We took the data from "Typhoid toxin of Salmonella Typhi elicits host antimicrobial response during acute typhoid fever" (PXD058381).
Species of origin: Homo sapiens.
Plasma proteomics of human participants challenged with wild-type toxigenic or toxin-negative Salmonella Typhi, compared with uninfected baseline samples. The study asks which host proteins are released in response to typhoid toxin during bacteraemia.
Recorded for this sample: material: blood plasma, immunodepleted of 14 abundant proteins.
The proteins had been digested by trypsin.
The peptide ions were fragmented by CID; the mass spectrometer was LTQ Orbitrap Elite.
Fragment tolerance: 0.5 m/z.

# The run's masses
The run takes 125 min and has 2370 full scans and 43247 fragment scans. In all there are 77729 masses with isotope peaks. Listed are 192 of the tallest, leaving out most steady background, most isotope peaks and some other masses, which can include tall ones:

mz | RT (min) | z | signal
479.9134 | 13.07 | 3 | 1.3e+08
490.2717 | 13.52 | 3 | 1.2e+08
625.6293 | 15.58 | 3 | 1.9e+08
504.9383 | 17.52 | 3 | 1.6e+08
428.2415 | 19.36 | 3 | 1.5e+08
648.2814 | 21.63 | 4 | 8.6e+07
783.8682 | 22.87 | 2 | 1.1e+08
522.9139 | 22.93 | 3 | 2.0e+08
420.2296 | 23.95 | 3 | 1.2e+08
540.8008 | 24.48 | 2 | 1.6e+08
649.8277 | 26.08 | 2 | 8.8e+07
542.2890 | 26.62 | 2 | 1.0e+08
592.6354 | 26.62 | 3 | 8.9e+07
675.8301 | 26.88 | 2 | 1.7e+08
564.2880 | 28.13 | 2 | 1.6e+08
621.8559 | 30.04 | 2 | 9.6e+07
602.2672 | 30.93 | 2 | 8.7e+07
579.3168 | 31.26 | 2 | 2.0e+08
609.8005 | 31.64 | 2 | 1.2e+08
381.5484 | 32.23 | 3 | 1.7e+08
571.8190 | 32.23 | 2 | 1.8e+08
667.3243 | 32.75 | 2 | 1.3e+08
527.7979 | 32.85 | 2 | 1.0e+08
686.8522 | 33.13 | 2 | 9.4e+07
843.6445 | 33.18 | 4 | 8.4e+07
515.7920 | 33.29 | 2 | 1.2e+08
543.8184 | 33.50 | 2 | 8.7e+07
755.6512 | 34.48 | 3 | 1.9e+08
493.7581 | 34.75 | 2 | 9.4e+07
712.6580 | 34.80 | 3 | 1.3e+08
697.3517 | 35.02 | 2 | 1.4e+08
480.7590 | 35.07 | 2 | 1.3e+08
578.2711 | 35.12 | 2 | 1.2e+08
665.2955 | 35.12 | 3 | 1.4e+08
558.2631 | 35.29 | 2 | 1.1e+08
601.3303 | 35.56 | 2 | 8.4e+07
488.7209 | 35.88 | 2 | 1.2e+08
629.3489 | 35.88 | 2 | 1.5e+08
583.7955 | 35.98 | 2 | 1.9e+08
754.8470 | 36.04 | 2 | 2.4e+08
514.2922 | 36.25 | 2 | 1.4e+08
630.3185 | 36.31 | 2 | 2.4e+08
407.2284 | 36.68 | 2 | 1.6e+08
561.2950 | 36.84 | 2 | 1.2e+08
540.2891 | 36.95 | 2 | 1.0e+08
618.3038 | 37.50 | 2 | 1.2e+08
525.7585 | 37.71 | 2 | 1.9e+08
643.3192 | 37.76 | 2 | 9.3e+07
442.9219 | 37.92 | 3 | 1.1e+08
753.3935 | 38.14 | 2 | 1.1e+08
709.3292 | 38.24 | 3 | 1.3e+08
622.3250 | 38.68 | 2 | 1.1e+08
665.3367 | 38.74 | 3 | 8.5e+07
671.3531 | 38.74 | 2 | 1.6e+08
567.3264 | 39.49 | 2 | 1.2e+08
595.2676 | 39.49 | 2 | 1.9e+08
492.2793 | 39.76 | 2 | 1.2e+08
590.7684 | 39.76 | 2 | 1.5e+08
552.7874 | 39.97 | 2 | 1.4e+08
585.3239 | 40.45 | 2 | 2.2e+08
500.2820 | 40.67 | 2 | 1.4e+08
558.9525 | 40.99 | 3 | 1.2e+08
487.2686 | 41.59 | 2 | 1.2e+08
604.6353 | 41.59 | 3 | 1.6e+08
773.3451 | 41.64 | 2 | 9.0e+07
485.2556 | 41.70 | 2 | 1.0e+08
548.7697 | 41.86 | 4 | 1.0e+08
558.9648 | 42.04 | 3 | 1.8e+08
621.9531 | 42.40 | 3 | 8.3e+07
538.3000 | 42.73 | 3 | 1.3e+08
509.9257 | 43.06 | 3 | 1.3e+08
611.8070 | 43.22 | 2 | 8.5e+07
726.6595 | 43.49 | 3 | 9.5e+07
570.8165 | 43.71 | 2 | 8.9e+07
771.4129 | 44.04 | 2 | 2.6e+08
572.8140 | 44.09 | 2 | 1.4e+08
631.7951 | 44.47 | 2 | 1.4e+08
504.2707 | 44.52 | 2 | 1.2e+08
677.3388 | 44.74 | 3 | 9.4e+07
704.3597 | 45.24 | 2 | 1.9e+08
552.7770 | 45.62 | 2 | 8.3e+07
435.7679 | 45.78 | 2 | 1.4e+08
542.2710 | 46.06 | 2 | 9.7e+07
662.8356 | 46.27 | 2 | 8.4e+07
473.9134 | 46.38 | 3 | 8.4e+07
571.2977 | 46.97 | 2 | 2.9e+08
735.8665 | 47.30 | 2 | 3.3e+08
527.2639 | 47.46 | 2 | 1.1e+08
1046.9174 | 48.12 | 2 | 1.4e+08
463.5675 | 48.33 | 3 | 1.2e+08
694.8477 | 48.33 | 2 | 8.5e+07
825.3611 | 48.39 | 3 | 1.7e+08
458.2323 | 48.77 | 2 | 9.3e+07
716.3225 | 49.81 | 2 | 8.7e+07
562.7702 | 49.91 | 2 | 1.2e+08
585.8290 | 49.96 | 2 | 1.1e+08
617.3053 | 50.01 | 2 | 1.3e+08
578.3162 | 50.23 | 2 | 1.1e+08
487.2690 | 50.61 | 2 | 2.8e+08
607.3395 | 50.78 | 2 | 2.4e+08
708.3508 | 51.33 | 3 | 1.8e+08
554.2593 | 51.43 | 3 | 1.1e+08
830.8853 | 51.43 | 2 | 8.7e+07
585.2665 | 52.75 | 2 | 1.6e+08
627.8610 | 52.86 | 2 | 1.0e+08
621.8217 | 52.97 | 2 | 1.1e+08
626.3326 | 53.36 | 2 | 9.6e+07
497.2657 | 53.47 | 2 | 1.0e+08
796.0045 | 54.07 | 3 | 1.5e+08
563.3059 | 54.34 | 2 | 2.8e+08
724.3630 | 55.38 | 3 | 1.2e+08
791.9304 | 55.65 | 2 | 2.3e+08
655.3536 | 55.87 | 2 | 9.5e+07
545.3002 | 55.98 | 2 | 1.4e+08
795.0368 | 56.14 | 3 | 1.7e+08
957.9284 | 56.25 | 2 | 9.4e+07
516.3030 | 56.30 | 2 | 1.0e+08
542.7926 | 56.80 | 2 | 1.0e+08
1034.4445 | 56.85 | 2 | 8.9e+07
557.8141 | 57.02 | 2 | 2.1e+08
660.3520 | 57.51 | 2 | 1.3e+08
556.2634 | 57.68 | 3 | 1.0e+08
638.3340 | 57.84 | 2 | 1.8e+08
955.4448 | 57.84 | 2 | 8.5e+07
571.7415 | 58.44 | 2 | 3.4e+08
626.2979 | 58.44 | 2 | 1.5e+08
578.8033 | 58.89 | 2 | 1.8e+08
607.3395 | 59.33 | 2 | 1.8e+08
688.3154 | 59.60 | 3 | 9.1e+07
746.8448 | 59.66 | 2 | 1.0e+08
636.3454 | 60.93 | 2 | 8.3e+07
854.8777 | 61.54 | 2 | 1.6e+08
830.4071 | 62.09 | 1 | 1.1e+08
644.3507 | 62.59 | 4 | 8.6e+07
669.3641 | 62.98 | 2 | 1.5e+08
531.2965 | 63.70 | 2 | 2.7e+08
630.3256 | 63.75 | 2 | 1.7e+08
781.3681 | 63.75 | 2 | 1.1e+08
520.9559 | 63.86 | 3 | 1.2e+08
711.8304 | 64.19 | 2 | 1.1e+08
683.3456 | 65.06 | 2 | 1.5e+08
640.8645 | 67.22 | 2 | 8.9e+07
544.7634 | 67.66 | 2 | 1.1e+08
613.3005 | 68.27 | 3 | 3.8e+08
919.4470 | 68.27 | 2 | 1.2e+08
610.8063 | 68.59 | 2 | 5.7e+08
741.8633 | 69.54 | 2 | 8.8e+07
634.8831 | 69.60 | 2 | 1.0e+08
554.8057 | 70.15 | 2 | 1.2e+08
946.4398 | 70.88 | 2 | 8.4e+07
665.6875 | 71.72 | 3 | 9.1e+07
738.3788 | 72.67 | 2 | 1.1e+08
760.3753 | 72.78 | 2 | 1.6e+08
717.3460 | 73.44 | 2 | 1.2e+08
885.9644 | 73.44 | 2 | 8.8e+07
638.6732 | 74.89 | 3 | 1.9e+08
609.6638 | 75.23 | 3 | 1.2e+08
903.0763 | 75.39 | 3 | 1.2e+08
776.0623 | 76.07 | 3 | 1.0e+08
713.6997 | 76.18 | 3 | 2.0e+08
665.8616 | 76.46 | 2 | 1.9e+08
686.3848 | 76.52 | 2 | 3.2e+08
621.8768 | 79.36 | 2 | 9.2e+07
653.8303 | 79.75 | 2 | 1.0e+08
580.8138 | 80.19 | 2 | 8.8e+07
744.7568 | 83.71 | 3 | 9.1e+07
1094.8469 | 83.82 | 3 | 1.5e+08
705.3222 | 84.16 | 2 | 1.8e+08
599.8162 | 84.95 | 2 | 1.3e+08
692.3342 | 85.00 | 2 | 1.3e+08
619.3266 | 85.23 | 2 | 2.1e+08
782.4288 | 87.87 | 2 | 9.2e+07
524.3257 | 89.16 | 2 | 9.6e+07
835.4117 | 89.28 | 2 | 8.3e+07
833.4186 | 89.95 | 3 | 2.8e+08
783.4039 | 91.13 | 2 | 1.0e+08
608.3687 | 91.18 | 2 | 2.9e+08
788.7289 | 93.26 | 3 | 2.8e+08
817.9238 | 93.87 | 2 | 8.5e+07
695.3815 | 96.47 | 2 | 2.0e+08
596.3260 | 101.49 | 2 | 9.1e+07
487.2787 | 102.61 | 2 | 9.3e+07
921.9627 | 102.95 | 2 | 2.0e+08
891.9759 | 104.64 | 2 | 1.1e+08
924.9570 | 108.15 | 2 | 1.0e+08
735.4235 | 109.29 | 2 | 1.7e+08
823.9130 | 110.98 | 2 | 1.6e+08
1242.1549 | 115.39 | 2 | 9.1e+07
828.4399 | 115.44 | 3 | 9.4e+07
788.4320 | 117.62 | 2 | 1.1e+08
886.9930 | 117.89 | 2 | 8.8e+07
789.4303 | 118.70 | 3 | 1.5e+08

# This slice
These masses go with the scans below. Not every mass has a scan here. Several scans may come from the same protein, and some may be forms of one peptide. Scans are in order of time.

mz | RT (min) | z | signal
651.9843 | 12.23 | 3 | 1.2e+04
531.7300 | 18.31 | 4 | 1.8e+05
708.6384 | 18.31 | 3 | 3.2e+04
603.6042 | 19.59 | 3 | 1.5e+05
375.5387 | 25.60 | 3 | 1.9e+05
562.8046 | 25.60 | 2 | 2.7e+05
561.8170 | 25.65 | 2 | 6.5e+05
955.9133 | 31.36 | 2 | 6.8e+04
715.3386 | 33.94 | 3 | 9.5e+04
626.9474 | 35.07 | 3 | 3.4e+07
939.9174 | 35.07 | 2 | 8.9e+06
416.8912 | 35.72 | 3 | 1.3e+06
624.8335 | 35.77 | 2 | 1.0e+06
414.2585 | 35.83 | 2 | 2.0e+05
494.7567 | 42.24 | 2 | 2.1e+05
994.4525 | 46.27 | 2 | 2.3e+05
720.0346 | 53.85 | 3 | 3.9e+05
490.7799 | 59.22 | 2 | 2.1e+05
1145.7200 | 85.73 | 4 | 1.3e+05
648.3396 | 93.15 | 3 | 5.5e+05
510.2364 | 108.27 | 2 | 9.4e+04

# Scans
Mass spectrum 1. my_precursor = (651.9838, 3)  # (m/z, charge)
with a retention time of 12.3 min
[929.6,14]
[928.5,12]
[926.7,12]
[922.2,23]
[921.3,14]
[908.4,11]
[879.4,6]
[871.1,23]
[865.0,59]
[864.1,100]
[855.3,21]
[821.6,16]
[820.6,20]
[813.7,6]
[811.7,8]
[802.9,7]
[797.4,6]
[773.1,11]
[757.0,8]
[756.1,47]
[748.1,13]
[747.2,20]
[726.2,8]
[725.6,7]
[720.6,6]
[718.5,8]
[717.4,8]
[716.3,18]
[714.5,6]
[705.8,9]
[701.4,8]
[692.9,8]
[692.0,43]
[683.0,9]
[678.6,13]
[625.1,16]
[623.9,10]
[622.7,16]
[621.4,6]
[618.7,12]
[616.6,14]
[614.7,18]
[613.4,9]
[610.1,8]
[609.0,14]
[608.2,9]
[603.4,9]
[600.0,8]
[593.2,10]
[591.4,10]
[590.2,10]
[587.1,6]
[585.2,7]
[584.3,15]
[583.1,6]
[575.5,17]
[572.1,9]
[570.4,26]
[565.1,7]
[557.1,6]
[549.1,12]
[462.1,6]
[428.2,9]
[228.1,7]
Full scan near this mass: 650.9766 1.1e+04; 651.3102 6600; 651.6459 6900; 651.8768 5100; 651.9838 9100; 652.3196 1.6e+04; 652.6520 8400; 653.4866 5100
Ion assignments: 462.1 = y4, 590.2 = y5, 718.5 = y6, 855.3 = y7, 549.1 = y9++, 584.3 = y10++, 692.0 = y12++, 756.1 = y13++, 820.6 = y14++, 864.1 = y15++, 921.3 = y16++, 228.1 = b2, 701.4 = y6-NH3, 572.1 = b5 or y5-H2O, 683.0 = b12++ or y12-H2O++, 747.2 = b13++ or y13-H2O++
Peptide candidates:
1. LNSEQSQALQHQQETGR (99%)
From: Envoplakin (EVPL, Q92817)

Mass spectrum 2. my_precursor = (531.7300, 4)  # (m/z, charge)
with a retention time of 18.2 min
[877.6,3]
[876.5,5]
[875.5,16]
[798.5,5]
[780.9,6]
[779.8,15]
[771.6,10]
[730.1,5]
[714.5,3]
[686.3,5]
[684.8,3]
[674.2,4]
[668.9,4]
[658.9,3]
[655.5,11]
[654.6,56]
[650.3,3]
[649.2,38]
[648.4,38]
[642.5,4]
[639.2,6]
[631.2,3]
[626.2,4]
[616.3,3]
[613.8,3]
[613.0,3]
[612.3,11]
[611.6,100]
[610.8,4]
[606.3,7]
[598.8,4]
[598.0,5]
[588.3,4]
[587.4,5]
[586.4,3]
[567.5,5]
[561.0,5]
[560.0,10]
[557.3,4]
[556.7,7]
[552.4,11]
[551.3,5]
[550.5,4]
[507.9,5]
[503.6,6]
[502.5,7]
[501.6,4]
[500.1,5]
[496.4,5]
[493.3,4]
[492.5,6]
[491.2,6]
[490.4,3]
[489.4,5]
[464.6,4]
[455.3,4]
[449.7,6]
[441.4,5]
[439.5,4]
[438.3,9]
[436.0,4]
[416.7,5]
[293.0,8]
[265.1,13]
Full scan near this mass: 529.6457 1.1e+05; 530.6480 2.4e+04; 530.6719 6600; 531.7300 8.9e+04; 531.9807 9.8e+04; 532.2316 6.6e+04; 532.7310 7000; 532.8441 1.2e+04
Ion assignments: 875.5 = y6, 438.3 = y6++, 552.4 = y8++, 611.6 = y14+++, 654.6 = y15+++, 293.0 = b2, 560.0 = b9++, 648.4 = y15-H2O+++, 265.1 = a2, 876.5 = y6 iso1
Peptide candidates:
1. YENC(+57.02)PKDNPMYYC(+57.02)NKK (85%)
From: Attractin (ATRN, O75882)

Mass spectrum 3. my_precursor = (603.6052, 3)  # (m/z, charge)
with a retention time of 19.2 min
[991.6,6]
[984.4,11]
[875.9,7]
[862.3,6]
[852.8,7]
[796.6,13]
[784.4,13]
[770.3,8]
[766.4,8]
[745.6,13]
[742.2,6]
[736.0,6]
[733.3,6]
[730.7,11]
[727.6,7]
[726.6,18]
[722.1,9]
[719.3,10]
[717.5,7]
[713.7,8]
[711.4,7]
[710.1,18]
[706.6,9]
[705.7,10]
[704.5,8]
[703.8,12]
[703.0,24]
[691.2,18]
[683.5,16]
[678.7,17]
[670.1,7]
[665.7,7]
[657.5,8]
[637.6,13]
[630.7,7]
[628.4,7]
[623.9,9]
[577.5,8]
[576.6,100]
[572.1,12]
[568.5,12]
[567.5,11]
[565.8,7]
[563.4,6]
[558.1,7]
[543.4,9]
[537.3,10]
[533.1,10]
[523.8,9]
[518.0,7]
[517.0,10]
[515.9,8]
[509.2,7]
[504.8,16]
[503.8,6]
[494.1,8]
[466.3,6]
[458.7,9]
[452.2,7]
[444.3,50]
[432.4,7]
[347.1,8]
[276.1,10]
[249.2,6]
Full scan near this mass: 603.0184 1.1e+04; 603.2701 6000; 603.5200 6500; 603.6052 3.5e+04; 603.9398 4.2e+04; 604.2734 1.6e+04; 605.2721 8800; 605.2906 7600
Ion assignments: 347.1 = y3, 444.3 = y4, 543.4 = y5, 432.4 = y7++, 533.1 = y10++, 691.2 = y14++, 726.6 = y15++, 745.6 = b9, 683.5 = b15++, 784.4 = b10-H2O
Peptide candidates:
1. ANTAAGTTGGGSC(+57.02)C(+57.02)VPTAR (99%)
From: Inhibin beta C chain (INHBC, P55103)

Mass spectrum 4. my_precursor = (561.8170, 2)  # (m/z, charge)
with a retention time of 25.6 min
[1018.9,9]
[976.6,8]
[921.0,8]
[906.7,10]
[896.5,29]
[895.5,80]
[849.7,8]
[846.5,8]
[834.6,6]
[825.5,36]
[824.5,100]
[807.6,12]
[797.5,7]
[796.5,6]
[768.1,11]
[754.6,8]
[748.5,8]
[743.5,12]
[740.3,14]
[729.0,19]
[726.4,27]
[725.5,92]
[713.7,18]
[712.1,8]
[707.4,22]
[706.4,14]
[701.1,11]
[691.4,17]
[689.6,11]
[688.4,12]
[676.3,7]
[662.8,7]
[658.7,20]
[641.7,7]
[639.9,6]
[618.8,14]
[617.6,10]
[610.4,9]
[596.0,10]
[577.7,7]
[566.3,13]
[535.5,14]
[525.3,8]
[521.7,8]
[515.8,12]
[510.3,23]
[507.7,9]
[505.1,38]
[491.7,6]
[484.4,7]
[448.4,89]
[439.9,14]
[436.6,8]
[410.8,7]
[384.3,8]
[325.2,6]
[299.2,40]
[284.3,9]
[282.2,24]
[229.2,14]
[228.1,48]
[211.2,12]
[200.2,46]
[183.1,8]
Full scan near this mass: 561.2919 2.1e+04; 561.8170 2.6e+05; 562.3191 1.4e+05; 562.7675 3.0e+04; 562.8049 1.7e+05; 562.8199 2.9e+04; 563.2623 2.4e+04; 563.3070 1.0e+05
Ion assignments: 284.3 = y2, 610.4 = y5, 725.5 = y6, 824.5 = y7, 895.5 = y8, 448.4 = y8++, 505.1 = y9++, 228.1 = b2, 299.2 = b3, 740.3 = b7, 976.6 = b9, 707.4 = y6-H2O, 211.2 = b2-NH3, 282.2 = b3-NH3, 200.2 = a2, 726.4 = y6 iso1, 825.5 = y7 iso1, 896.5 = y8 iso1
Peptide candidates:
1. NLAVS(+27.99)QVVHK (85%)
From: Alpha-1-antichymotrypsin (SERPINA3, P01011)

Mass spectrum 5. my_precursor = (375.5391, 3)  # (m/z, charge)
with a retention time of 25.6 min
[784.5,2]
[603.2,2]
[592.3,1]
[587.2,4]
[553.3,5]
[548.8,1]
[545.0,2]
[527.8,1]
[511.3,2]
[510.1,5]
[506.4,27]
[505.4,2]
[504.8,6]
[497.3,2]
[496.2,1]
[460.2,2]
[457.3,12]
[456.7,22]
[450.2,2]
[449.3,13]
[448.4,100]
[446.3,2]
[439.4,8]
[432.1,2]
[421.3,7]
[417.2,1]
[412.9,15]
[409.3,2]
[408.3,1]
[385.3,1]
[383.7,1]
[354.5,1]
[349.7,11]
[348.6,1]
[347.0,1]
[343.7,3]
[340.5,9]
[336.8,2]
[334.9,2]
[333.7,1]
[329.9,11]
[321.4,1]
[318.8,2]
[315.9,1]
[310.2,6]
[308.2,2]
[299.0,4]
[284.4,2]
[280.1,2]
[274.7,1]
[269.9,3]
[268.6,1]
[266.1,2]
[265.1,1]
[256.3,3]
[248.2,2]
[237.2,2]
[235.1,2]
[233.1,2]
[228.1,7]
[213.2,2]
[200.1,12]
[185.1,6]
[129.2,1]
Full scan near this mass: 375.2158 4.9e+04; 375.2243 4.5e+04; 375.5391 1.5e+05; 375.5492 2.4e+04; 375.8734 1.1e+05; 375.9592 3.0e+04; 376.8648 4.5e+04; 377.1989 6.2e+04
Ion assignments: 310.2 = y2, 269.9 = y4++, 456.7 = y7++, 506.4 = y8++, 587.2 = b5, 343.7 = b6++, 421.3 = y3-H2O, 185.1 = a2
Peptide candidates:
1. LVKDMVEYK (99%)
From: Afamin (AFM, P43652)

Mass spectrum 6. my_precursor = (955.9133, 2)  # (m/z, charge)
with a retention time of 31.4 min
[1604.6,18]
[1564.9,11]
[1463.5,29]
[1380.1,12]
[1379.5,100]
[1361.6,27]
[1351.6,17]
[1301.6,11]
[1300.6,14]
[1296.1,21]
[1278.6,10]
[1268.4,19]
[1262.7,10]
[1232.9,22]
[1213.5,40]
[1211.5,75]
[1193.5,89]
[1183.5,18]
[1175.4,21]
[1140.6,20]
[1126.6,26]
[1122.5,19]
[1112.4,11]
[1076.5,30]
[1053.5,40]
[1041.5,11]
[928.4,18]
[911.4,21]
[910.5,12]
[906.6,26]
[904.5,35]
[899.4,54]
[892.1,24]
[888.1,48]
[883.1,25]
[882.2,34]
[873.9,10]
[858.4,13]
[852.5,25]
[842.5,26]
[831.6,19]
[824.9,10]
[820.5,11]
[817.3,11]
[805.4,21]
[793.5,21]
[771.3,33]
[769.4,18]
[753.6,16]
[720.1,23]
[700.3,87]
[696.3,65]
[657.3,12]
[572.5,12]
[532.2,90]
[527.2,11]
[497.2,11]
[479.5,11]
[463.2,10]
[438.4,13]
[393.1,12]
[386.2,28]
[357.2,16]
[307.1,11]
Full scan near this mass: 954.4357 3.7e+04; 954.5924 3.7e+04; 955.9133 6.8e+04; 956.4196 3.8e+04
Ion assignments: 307.1 = y2, 532.2 = y4, 700.3 = y6, 771.3 = y7, 858.4 = y8, 1076.5 = y9, 1213.5 = y10, 1300.6 = y11, 1463.5 = y12, 899.4 = y15++, 1053.5 = b8, 527.2 = b8++, 1211.5 = b10, 1379.5 = b12, 1604.6 = b14, 817.3 = b7-H2O, 1122.5 = b9-H2O, 1193.5 = b10-H2O, 1361.6 = b12-H2O, 1112.4 = a9, 1351.6 = a12, 1301.6 = y11 iso1
Peptide candidates:
1. LSC(+57.02)SYSHW(+31.99)SAPAPQC(+57.02)K (90%)
From: C4b-binding protein alpha chain (C4BPA, P04003)

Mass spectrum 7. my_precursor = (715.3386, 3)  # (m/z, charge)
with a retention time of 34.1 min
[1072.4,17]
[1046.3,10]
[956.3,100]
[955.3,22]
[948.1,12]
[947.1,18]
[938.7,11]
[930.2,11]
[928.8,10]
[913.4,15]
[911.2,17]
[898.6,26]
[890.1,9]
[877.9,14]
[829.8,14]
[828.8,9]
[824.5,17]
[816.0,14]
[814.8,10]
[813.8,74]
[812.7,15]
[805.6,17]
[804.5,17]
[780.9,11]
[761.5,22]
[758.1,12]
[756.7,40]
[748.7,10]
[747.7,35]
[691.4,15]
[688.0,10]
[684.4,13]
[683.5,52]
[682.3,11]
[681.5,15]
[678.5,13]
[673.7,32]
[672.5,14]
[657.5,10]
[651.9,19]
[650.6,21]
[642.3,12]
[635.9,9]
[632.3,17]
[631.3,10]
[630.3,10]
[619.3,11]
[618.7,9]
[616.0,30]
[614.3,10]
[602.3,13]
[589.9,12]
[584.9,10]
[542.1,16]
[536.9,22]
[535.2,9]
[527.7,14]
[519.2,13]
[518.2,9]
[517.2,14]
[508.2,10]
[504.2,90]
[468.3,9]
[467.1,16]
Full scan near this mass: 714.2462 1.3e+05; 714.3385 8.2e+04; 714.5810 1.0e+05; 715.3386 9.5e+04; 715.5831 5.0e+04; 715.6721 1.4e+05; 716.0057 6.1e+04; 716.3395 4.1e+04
Ion assignments: 519.2 = y4, 632.3 = y5, 761.5 = y6, 673.7 = y12++, 758.1 = y14++, 630.3 = b6, 508.2 = b10++, 635.9 = b13++, 756.7 = b15++, 813.8 = b16++, 877.9 = b17++, 683.5 = b14-H2O++, 747.7 = b15-H2O++, 536.9 = b11++ or y9++, 1072.4 = b11 or y9
Peptide candidates:
1. RAGGQC(+57.02)PAC(+57.02)GGPTLELESQR (99%)
From: Inhibin beta C chain (INHBC, P55103)

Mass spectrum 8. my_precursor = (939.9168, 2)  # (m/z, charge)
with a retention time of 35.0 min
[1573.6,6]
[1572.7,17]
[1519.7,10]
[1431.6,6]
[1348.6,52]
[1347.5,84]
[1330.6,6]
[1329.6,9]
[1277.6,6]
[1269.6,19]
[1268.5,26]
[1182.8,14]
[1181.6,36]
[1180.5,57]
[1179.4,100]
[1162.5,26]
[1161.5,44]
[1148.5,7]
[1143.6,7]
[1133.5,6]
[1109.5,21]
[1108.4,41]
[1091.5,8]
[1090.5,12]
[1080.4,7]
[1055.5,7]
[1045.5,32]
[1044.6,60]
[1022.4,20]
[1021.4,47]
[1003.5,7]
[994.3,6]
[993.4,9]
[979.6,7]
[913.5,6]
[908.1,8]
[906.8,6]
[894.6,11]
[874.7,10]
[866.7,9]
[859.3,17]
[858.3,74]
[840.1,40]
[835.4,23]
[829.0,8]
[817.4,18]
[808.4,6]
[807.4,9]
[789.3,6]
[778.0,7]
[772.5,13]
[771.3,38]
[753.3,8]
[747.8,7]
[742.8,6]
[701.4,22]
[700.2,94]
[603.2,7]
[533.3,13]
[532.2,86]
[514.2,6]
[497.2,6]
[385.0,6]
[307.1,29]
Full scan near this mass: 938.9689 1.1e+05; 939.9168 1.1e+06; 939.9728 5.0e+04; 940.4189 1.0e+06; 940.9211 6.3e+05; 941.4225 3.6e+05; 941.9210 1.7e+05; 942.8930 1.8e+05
Relative to scan 6, the neutral mass is about 31.99 Da lighter. Recurring here: that scan's y2, y4, y6, y7 and y8. Moved by the same mass: that scan's b8 to 1021.4, b10 to 1179.4, b12 to 1347.5, b14 to 1572.7, y9 to 1044.6.
Ion assignments: 307.1 = y2, 532.2 = y4, 603.2 = y5, 700.2 = y6, 771.3 = y7, 858.3 = y8, 1044.6 = y9, 1181.6 = y10, 1268.5 = y11, 1431.6 = y12, 840.1 = y14++, 835.4 = b7, 1021.4 = b8, 1108.4 = b9, 1179.4 = b10, 1347.5 = b12, 1572.7 = b14, 514.2 = y4-H2O, 753.3 = y7-H2O, 817.4 = b7-H2O, 1003.5 = b8-H2O, 1090.5 = b9-H2O, 1161.5 = b10-H2O, 1329.6 = b12-H2O, 807.4 = a7, 993.4 = a8, 1080.4 = a9, 533.3 = y4 iso1, 701.4 = y6 iso1, 772.5 = y7 iso1, 859.3 = y8 iso1, 1022.4 = b8 iso1, 1045.5 = y9 iso1, 1091.5 = b9-H2O iso1, 1109.5 = b9 iso1, 1162.5 = b10-H2O iso1, 1180.5 = b10 iso1, 1182.8 = y10 iso1, 1269.6 = y11 iso1, 1330.6 = b12-H2O iso1, 1348.6 = b12 iso1, 1573.6 = b14 iso1
Peptide candidates:
1. LSC(+57.02)SYSHWSAPAPQC(+57.02)K (99%)
From: C4b-binding protein alpha chain (C4BPA, P04003)

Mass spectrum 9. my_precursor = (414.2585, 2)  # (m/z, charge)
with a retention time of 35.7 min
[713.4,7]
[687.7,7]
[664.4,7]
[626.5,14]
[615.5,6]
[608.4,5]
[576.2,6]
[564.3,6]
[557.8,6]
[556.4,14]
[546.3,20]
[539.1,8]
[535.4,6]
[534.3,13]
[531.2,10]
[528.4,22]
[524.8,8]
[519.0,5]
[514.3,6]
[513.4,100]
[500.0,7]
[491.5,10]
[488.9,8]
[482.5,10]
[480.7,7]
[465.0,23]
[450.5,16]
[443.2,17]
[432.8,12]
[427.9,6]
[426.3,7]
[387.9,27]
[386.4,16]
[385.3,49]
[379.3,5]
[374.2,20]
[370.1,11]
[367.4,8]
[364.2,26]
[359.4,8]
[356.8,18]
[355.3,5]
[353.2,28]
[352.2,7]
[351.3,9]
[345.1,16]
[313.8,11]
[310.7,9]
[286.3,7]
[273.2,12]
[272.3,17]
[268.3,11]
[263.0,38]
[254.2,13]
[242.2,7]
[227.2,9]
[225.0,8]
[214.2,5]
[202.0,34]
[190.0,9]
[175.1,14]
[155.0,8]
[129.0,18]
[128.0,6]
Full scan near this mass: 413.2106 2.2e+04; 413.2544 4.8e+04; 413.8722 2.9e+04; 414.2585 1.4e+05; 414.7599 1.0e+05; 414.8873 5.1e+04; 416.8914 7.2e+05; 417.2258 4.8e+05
Ion assignments: 175.1 = y1, 272.3 = y2, 385.3 = y3, 513.4 = y4, 626.5 = y5, 313.8 = y5++, 202.0 = b2, 443.2 = b4, 556.4 = b5, 254.2 = y2-H2O, 367.4 = y3-H2O, 426.3 = b4-NH3, 386.4 = y3 iso1, 514.3 = y4 iso1
Peptide candidates:
1. SNLKLPR (98%)
From: Attractin (ATRN, O75882)

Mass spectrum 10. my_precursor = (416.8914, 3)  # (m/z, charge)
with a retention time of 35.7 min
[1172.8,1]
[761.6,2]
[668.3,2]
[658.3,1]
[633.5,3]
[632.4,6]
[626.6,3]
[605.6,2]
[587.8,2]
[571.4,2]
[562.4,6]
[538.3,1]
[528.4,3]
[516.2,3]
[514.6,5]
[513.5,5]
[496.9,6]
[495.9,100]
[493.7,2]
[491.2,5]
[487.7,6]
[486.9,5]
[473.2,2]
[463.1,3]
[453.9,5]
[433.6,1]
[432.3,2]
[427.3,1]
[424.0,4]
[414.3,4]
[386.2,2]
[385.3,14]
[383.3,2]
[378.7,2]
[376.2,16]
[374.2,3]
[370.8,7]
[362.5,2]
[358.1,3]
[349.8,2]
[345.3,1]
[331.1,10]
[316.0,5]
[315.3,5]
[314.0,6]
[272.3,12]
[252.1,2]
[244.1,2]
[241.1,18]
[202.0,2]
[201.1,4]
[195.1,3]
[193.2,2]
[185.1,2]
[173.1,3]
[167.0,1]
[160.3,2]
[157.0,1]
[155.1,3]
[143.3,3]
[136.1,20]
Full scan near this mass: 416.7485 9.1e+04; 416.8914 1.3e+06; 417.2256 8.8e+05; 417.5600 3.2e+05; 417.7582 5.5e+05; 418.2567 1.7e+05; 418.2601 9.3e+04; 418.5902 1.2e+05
Against scan 9, the neutral mass is about 421.15 Da heavier. The peaks in common include that scan's y2, y3, y4, y5 and y5++.
Ion assignments: 272.3 = y2, 385.3 = y3, 193.2 = y3++, 513.5 = y4, 626.6 = y5, 314.0 = y5++, 495.9 = y8++, 331.1 = y8+++, 374.2 = y9+++, 241.1 = b2-H2O, 491.2 = b4-H2O, 136.1 = immonium Y, 386.2 = y3 iso1
Peptide candidates:
1. EEYSNLKLPR (99%)
From: Attractin (ATRN, O75882)

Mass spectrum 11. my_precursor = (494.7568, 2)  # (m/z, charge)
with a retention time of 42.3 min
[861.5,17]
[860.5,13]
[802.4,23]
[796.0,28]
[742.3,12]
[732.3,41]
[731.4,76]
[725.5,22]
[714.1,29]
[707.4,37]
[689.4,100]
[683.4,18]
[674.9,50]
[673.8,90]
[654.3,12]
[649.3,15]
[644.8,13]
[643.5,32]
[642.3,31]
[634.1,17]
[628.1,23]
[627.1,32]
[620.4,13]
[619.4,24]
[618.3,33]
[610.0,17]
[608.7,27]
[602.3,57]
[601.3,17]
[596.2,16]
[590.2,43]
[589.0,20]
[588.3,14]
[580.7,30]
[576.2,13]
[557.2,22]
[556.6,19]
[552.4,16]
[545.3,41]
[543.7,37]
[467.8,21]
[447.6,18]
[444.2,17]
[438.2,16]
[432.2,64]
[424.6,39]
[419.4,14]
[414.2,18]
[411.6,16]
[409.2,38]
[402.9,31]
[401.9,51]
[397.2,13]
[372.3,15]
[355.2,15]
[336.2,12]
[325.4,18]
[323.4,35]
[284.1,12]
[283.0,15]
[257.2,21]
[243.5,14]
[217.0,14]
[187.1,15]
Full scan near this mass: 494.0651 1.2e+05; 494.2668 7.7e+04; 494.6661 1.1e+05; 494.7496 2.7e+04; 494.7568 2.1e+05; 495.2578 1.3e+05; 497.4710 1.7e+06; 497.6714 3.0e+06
Ion assignments: 432.2 = y4, 545.3 = y5, 602.3 = y6, 689.4 = y7, 802.4 = y8, 401.9 = y8++, 187.1 = b2, 444.2 = b5, 557.2 = b6, 414.2 = y4-H2O
Peptide candidates:
1. ADLSGIT(+27.99)GAR (85%)
From: Alpha-1-antichymotrypsin (SERPINA3, P01011)

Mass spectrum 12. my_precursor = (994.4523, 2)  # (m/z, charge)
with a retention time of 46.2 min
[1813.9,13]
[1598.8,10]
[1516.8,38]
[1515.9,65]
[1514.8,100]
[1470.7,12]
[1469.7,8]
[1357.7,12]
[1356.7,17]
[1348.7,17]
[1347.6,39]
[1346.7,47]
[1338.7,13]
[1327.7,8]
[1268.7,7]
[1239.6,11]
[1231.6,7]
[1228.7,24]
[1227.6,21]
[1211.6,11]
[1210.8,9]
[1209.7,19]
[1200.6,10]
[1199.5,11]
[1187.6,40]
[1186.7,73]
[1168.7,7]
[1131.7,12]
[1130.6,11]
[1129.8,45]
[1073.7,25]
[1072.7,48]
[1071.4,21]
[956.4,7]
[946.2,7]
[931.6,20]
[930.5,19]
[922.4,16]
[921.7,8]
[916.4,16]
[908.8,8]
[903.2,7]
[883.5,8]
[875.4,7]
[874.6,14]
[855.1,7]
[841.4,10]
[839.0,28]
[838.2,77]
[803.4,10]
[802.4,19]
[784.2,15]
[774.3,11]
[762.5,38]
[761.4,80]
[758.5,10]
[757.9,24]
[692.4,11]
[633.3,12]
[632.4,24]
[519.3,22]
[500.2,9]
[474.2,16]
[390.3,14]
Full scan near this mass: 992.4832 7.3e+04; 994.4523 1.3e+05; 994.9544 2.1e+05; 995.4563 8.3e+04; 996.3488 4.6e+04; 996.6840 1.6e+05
Compared with scan 7, the neutral mass is about 156.10 Da lighter. The peaks in common include that scan's y4, y5, y6 and y14++. Moved by the same mass: scan 7's b6 to 474.2 (b5 here).
Ion assignments: 390.3 = y3, 519.3 = y4, 632.4 = y5, 761.4 = y6, 874.6 = y7, 1072.7 = y9, 1129.8 = y10, 1186.7 = y11, 1346.7 = y12, 1514.8 = y14, 757.9 = y14++, 838.2 = y15++, 930.5 = y17++, 474.2 = b5, 802.4 = b8, 916.4 = b10, 1227.6 = b13, 1356.7 = b14, 1469.7 = b15, 1598.8 = b16, 1813.9 = b18, 1168.7 = y11-H2O, 921.7 = y17-H2O++, 841.4 = b9-H2O, 1338.7 = b14-H2O, 774.3 = a8, 633.3 = y5 iso1, 762.5 = y6 iso1, 803.4 = b8 iso1, 875.4 = y7 iso1, 1073.7 = y9 iso1, 1130.6 = y10 iso1, 1187.6 = y11 iso1, 1347.6 = y12 iso1, 1357.7 = b14 iso1, 1515.9 = y14 iso1
Peptide candidates:
1. AGGQC(+57.02)PAC(+57.02)GGPTLELESQR (99%)
From: Inhibin beta C chain (INHBC, P55103)

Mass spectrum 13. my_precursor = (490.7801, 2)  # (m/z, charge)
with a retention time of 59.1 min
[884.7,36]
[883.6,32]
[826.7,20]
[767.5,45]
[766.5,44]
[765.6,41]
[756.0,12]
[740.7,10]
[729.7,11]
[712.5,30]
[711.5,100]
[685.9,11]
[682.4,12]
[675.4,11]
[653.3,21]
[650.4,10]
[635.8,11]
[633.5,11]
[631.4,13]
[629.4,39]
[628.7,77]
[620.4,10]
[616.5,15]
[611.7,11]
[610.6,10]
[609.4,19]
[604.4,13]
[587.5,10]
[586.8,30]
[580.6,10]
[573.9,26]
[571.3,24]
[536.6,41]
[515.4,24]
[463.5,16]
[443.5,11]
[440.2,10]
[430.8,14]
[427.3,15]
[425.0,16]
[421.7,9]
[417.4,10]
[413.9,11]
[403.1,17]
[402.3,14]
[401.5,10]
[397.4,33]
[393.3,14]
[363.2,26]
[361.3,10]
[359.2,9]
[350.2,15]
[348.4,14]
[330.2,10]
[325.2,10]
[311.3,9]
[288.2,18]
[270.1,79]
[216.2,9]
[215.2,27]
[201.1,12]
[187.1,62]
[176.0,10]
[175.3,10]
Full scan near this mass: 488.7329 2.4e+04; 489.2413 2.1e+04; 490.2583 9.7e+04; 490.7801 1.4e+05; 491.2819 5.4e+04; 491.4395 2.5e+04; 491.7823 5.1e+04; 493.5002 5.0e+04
Ion assignments: 175.3 = y1, 288.2 = y2, 515.4 = y4, 711.5 = y6, 826.7 = y7, 413.9 = y7++, 883.6 = y8, 270.1 = b3, 675.4 = b7-H2O, 712.5 = y6 iso1
Peptide candidates:
1. PGDPVNLLR (99%)
From: Ficolin-3 (FCN3, O75636)

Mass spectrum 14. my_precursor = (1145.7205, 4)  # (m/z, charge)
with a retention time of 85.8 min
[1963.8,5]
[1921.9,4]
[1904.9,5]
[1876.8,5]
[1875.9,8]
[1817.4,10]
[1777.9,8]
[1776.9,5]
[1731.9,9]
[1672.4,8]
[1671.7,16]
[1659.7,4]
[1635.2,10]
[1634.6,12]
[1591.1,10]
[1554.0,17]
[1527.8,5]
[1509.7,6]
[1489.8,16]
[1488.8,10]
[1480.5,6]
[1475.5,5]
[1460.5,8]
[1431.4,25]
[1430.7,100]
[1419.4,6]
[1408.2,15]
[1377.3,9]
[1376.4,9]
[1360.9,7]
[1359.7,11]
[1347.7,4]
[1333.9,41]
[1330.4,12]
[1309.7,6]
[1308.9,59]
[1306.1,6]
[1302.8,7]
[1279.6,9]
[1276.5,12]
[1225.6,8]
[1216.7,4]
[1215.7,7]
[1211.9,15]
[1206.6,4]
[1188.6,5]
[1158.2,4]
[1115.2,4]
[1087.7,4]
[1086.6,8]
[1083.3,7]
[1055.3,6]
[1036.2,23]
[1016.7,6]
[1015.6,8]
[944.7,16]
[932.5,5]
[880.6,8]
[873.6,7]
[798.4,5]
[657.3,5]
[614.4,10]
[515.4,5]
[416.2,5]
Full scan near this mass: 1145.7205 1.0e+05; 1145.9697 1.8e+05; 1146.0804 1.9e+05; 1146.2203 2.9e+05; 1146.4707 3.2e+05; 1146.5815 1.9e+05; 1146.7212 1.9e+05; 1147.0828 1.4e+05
Ion assignments: nothing assigned
Peptide candidates: not identified

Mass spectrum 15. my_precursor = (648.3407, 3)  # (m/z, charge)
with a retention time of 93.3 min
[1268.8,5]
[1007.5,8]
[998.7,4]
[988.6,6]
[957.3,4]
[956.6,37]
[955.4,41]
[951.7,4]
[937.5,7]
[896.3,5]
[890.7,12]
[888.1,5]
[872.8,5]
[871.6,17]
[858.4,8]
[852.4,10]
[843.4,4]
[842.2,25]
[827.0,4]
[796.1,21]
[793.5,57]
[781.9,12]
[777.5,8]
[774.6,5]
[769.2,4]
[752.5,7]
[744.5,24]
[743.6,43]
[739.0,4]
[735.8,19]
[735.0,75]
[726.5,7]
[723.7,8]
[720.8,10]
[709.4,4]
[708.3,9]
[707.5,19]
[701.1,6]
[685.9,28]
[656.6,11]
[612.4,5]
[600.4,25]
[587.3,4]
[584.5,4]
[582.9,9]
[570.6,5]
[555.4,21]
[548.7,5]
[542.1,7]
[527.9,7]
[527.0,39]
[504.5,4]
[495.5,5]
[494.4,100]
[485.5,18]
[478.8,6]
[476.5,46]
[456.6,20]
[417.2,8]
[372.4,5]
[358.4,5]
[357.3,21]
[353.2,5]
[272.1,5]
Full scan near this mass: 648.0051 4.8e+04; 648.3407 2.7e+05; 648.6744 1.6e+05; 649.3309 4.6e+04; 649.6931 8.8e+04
Ion assignments: 890.7 = y8, 494.4 = y9++, 858.4 = y15++, 485.5 = b4, 584.5 = b5, 357.3 = b3 or b6++
Peptide candidates:
1. EVKKVEQDPGLLQ(+0.98)ESSR (90%)
From: Envoplakin (EVPL, Q92817)

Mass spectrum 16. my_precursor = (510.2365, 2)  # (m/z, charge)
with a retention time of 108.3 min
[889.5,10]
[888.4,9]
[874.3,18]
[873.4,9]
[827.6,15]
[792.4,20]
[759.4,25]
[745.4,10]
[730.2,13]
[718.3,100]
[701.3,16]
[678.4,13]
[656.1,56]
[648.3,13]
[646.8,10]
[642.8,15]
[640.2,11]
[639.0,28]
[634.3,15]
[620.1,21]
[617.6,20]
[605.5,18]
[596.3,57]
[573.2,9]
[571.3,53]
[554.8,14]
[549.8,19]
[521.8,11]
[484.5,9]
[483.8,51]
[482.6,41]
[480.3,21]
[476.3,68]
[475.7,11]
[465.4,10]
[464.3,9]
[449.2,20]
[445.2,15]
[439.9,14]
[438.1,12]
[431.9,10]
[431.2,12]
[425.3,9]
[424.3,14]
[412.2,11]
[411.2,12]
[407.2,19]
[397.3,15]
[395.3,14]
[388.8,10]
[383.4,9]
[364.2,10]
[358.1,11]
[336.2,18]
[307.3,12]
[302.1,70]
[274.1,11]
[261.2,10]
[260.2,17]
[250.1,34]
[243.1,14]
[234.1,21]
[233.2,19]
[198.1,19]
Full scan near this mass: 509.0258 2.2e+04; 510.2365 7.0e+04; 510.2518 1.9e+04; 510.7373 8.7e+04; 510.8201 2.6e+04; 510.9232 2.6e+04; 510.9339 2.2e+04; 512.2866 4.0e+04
Ion assignments: 261.2 = y2, 424.3 = y3, 571.3 = y4, 718.3 = y5, 439.9 = y6++, 302.1 = b2, 449.2 = b3, 596.3 = b4, 759.4 = b5, 873.4 = b6, 243.1 = y2-H2O, 407.2 = y3-NH3, 701.3 = y5-NH3, 431.2 = b3-H2O, 274.1 = a2
Peptide candidates:
1. (+27.99)-LC(+57.02)FFYNK (90%)
From: Afamin (AFM, P43652)

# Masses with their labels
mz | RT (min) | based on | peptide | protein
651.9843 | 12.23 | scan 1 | LNSEQSQALQHQQETGR | EVPL
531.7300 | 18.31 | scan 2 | YENC(+57.02)PKDNPMYYC(+57.02)NKK | ATRN
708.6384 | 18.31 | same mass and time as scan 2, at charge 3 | YENC(+57.02)PKDNPMYYC(+57.02)NKK | ATRN
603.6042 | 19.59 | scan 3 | ANTAAGTTGGGSC(+57.02)C(+57.02)VPTAR | INHBC
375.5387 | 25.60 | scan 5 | LVKDMVEYK | AFM
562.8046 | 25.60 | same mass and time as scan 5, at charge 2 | LVKDMVEYK | AFM
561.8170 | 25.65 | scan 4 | NLAVS(+27.99)QVVHK | SERPINA3
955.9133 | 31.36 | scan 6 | LSC(+57.02)SYSHW(+31.99)SAPAPQC(+57.02)K | C4BPA
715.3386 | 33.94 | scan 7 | RAGGQC(+57.02)PAC(+57.02)GGPTLELESQR | INHBC
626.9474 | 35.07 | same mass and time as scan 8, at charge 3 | LSC(+57.02)SYSHWSAPAPQC(+57.02)K | C4BPA
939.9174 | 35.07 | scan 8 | LSC(+57.02)SYSHWSAPAPQC(+57.02)K | C4BPA
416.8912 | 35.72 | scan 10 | EEYSNLKLPR | ATRN
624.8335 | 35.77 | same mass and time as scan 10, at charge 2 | EEYSNLKLPR | ATRN
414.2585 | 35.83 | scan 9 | SNLKLPR | ATRN
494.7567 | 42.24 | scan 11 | ADLSGIT(+27.99)GAR | SERPINA3
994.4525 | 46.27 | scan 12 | AGGQC(+57.02)PAC(+57.02)GGPTLELESQR | INHBC
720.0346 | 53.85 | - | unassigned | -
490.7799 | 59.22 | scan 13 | PGDPVNLLR | FCN3
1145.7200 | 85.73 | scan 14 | unassigned | -
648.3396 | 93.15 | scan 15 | EVKKVEQDPGLLQ(+0.98)ESSR | EVPL
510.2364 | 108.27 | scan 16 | (+27.99)-LC(+57.02)FFYNK | AFM

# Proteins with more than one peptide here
- Scans 1 and 15: 2 peptides of Envoplakin (EVPL, Q92817). These scans cover residues 69-85 and 1138-1154 of its 2033 residues.
- Scans 2, 9 and 10: 3 peptides of Attractin (ATRN, O75882). These scans cover residues 332-341 and 744-759 of its 1429 residues.
- Scans 3, 7 and 12: 3 peptides of Inhibin beta C chain (INHBC, P55103). These scans cover residues 21-40 and 304-322 of its 352 residues.
- Scans 4 and 11: 2 peptides of Alpha-1-antichymotrypsin (SERPINA3, P01011). These scans cover residues 341-360 of its 423 residues.
- Scans 5 and 16: 2 peptides of Afamin (AFM, P43652). These scans cover residues 66-74 and 123-129 of its 599 residues.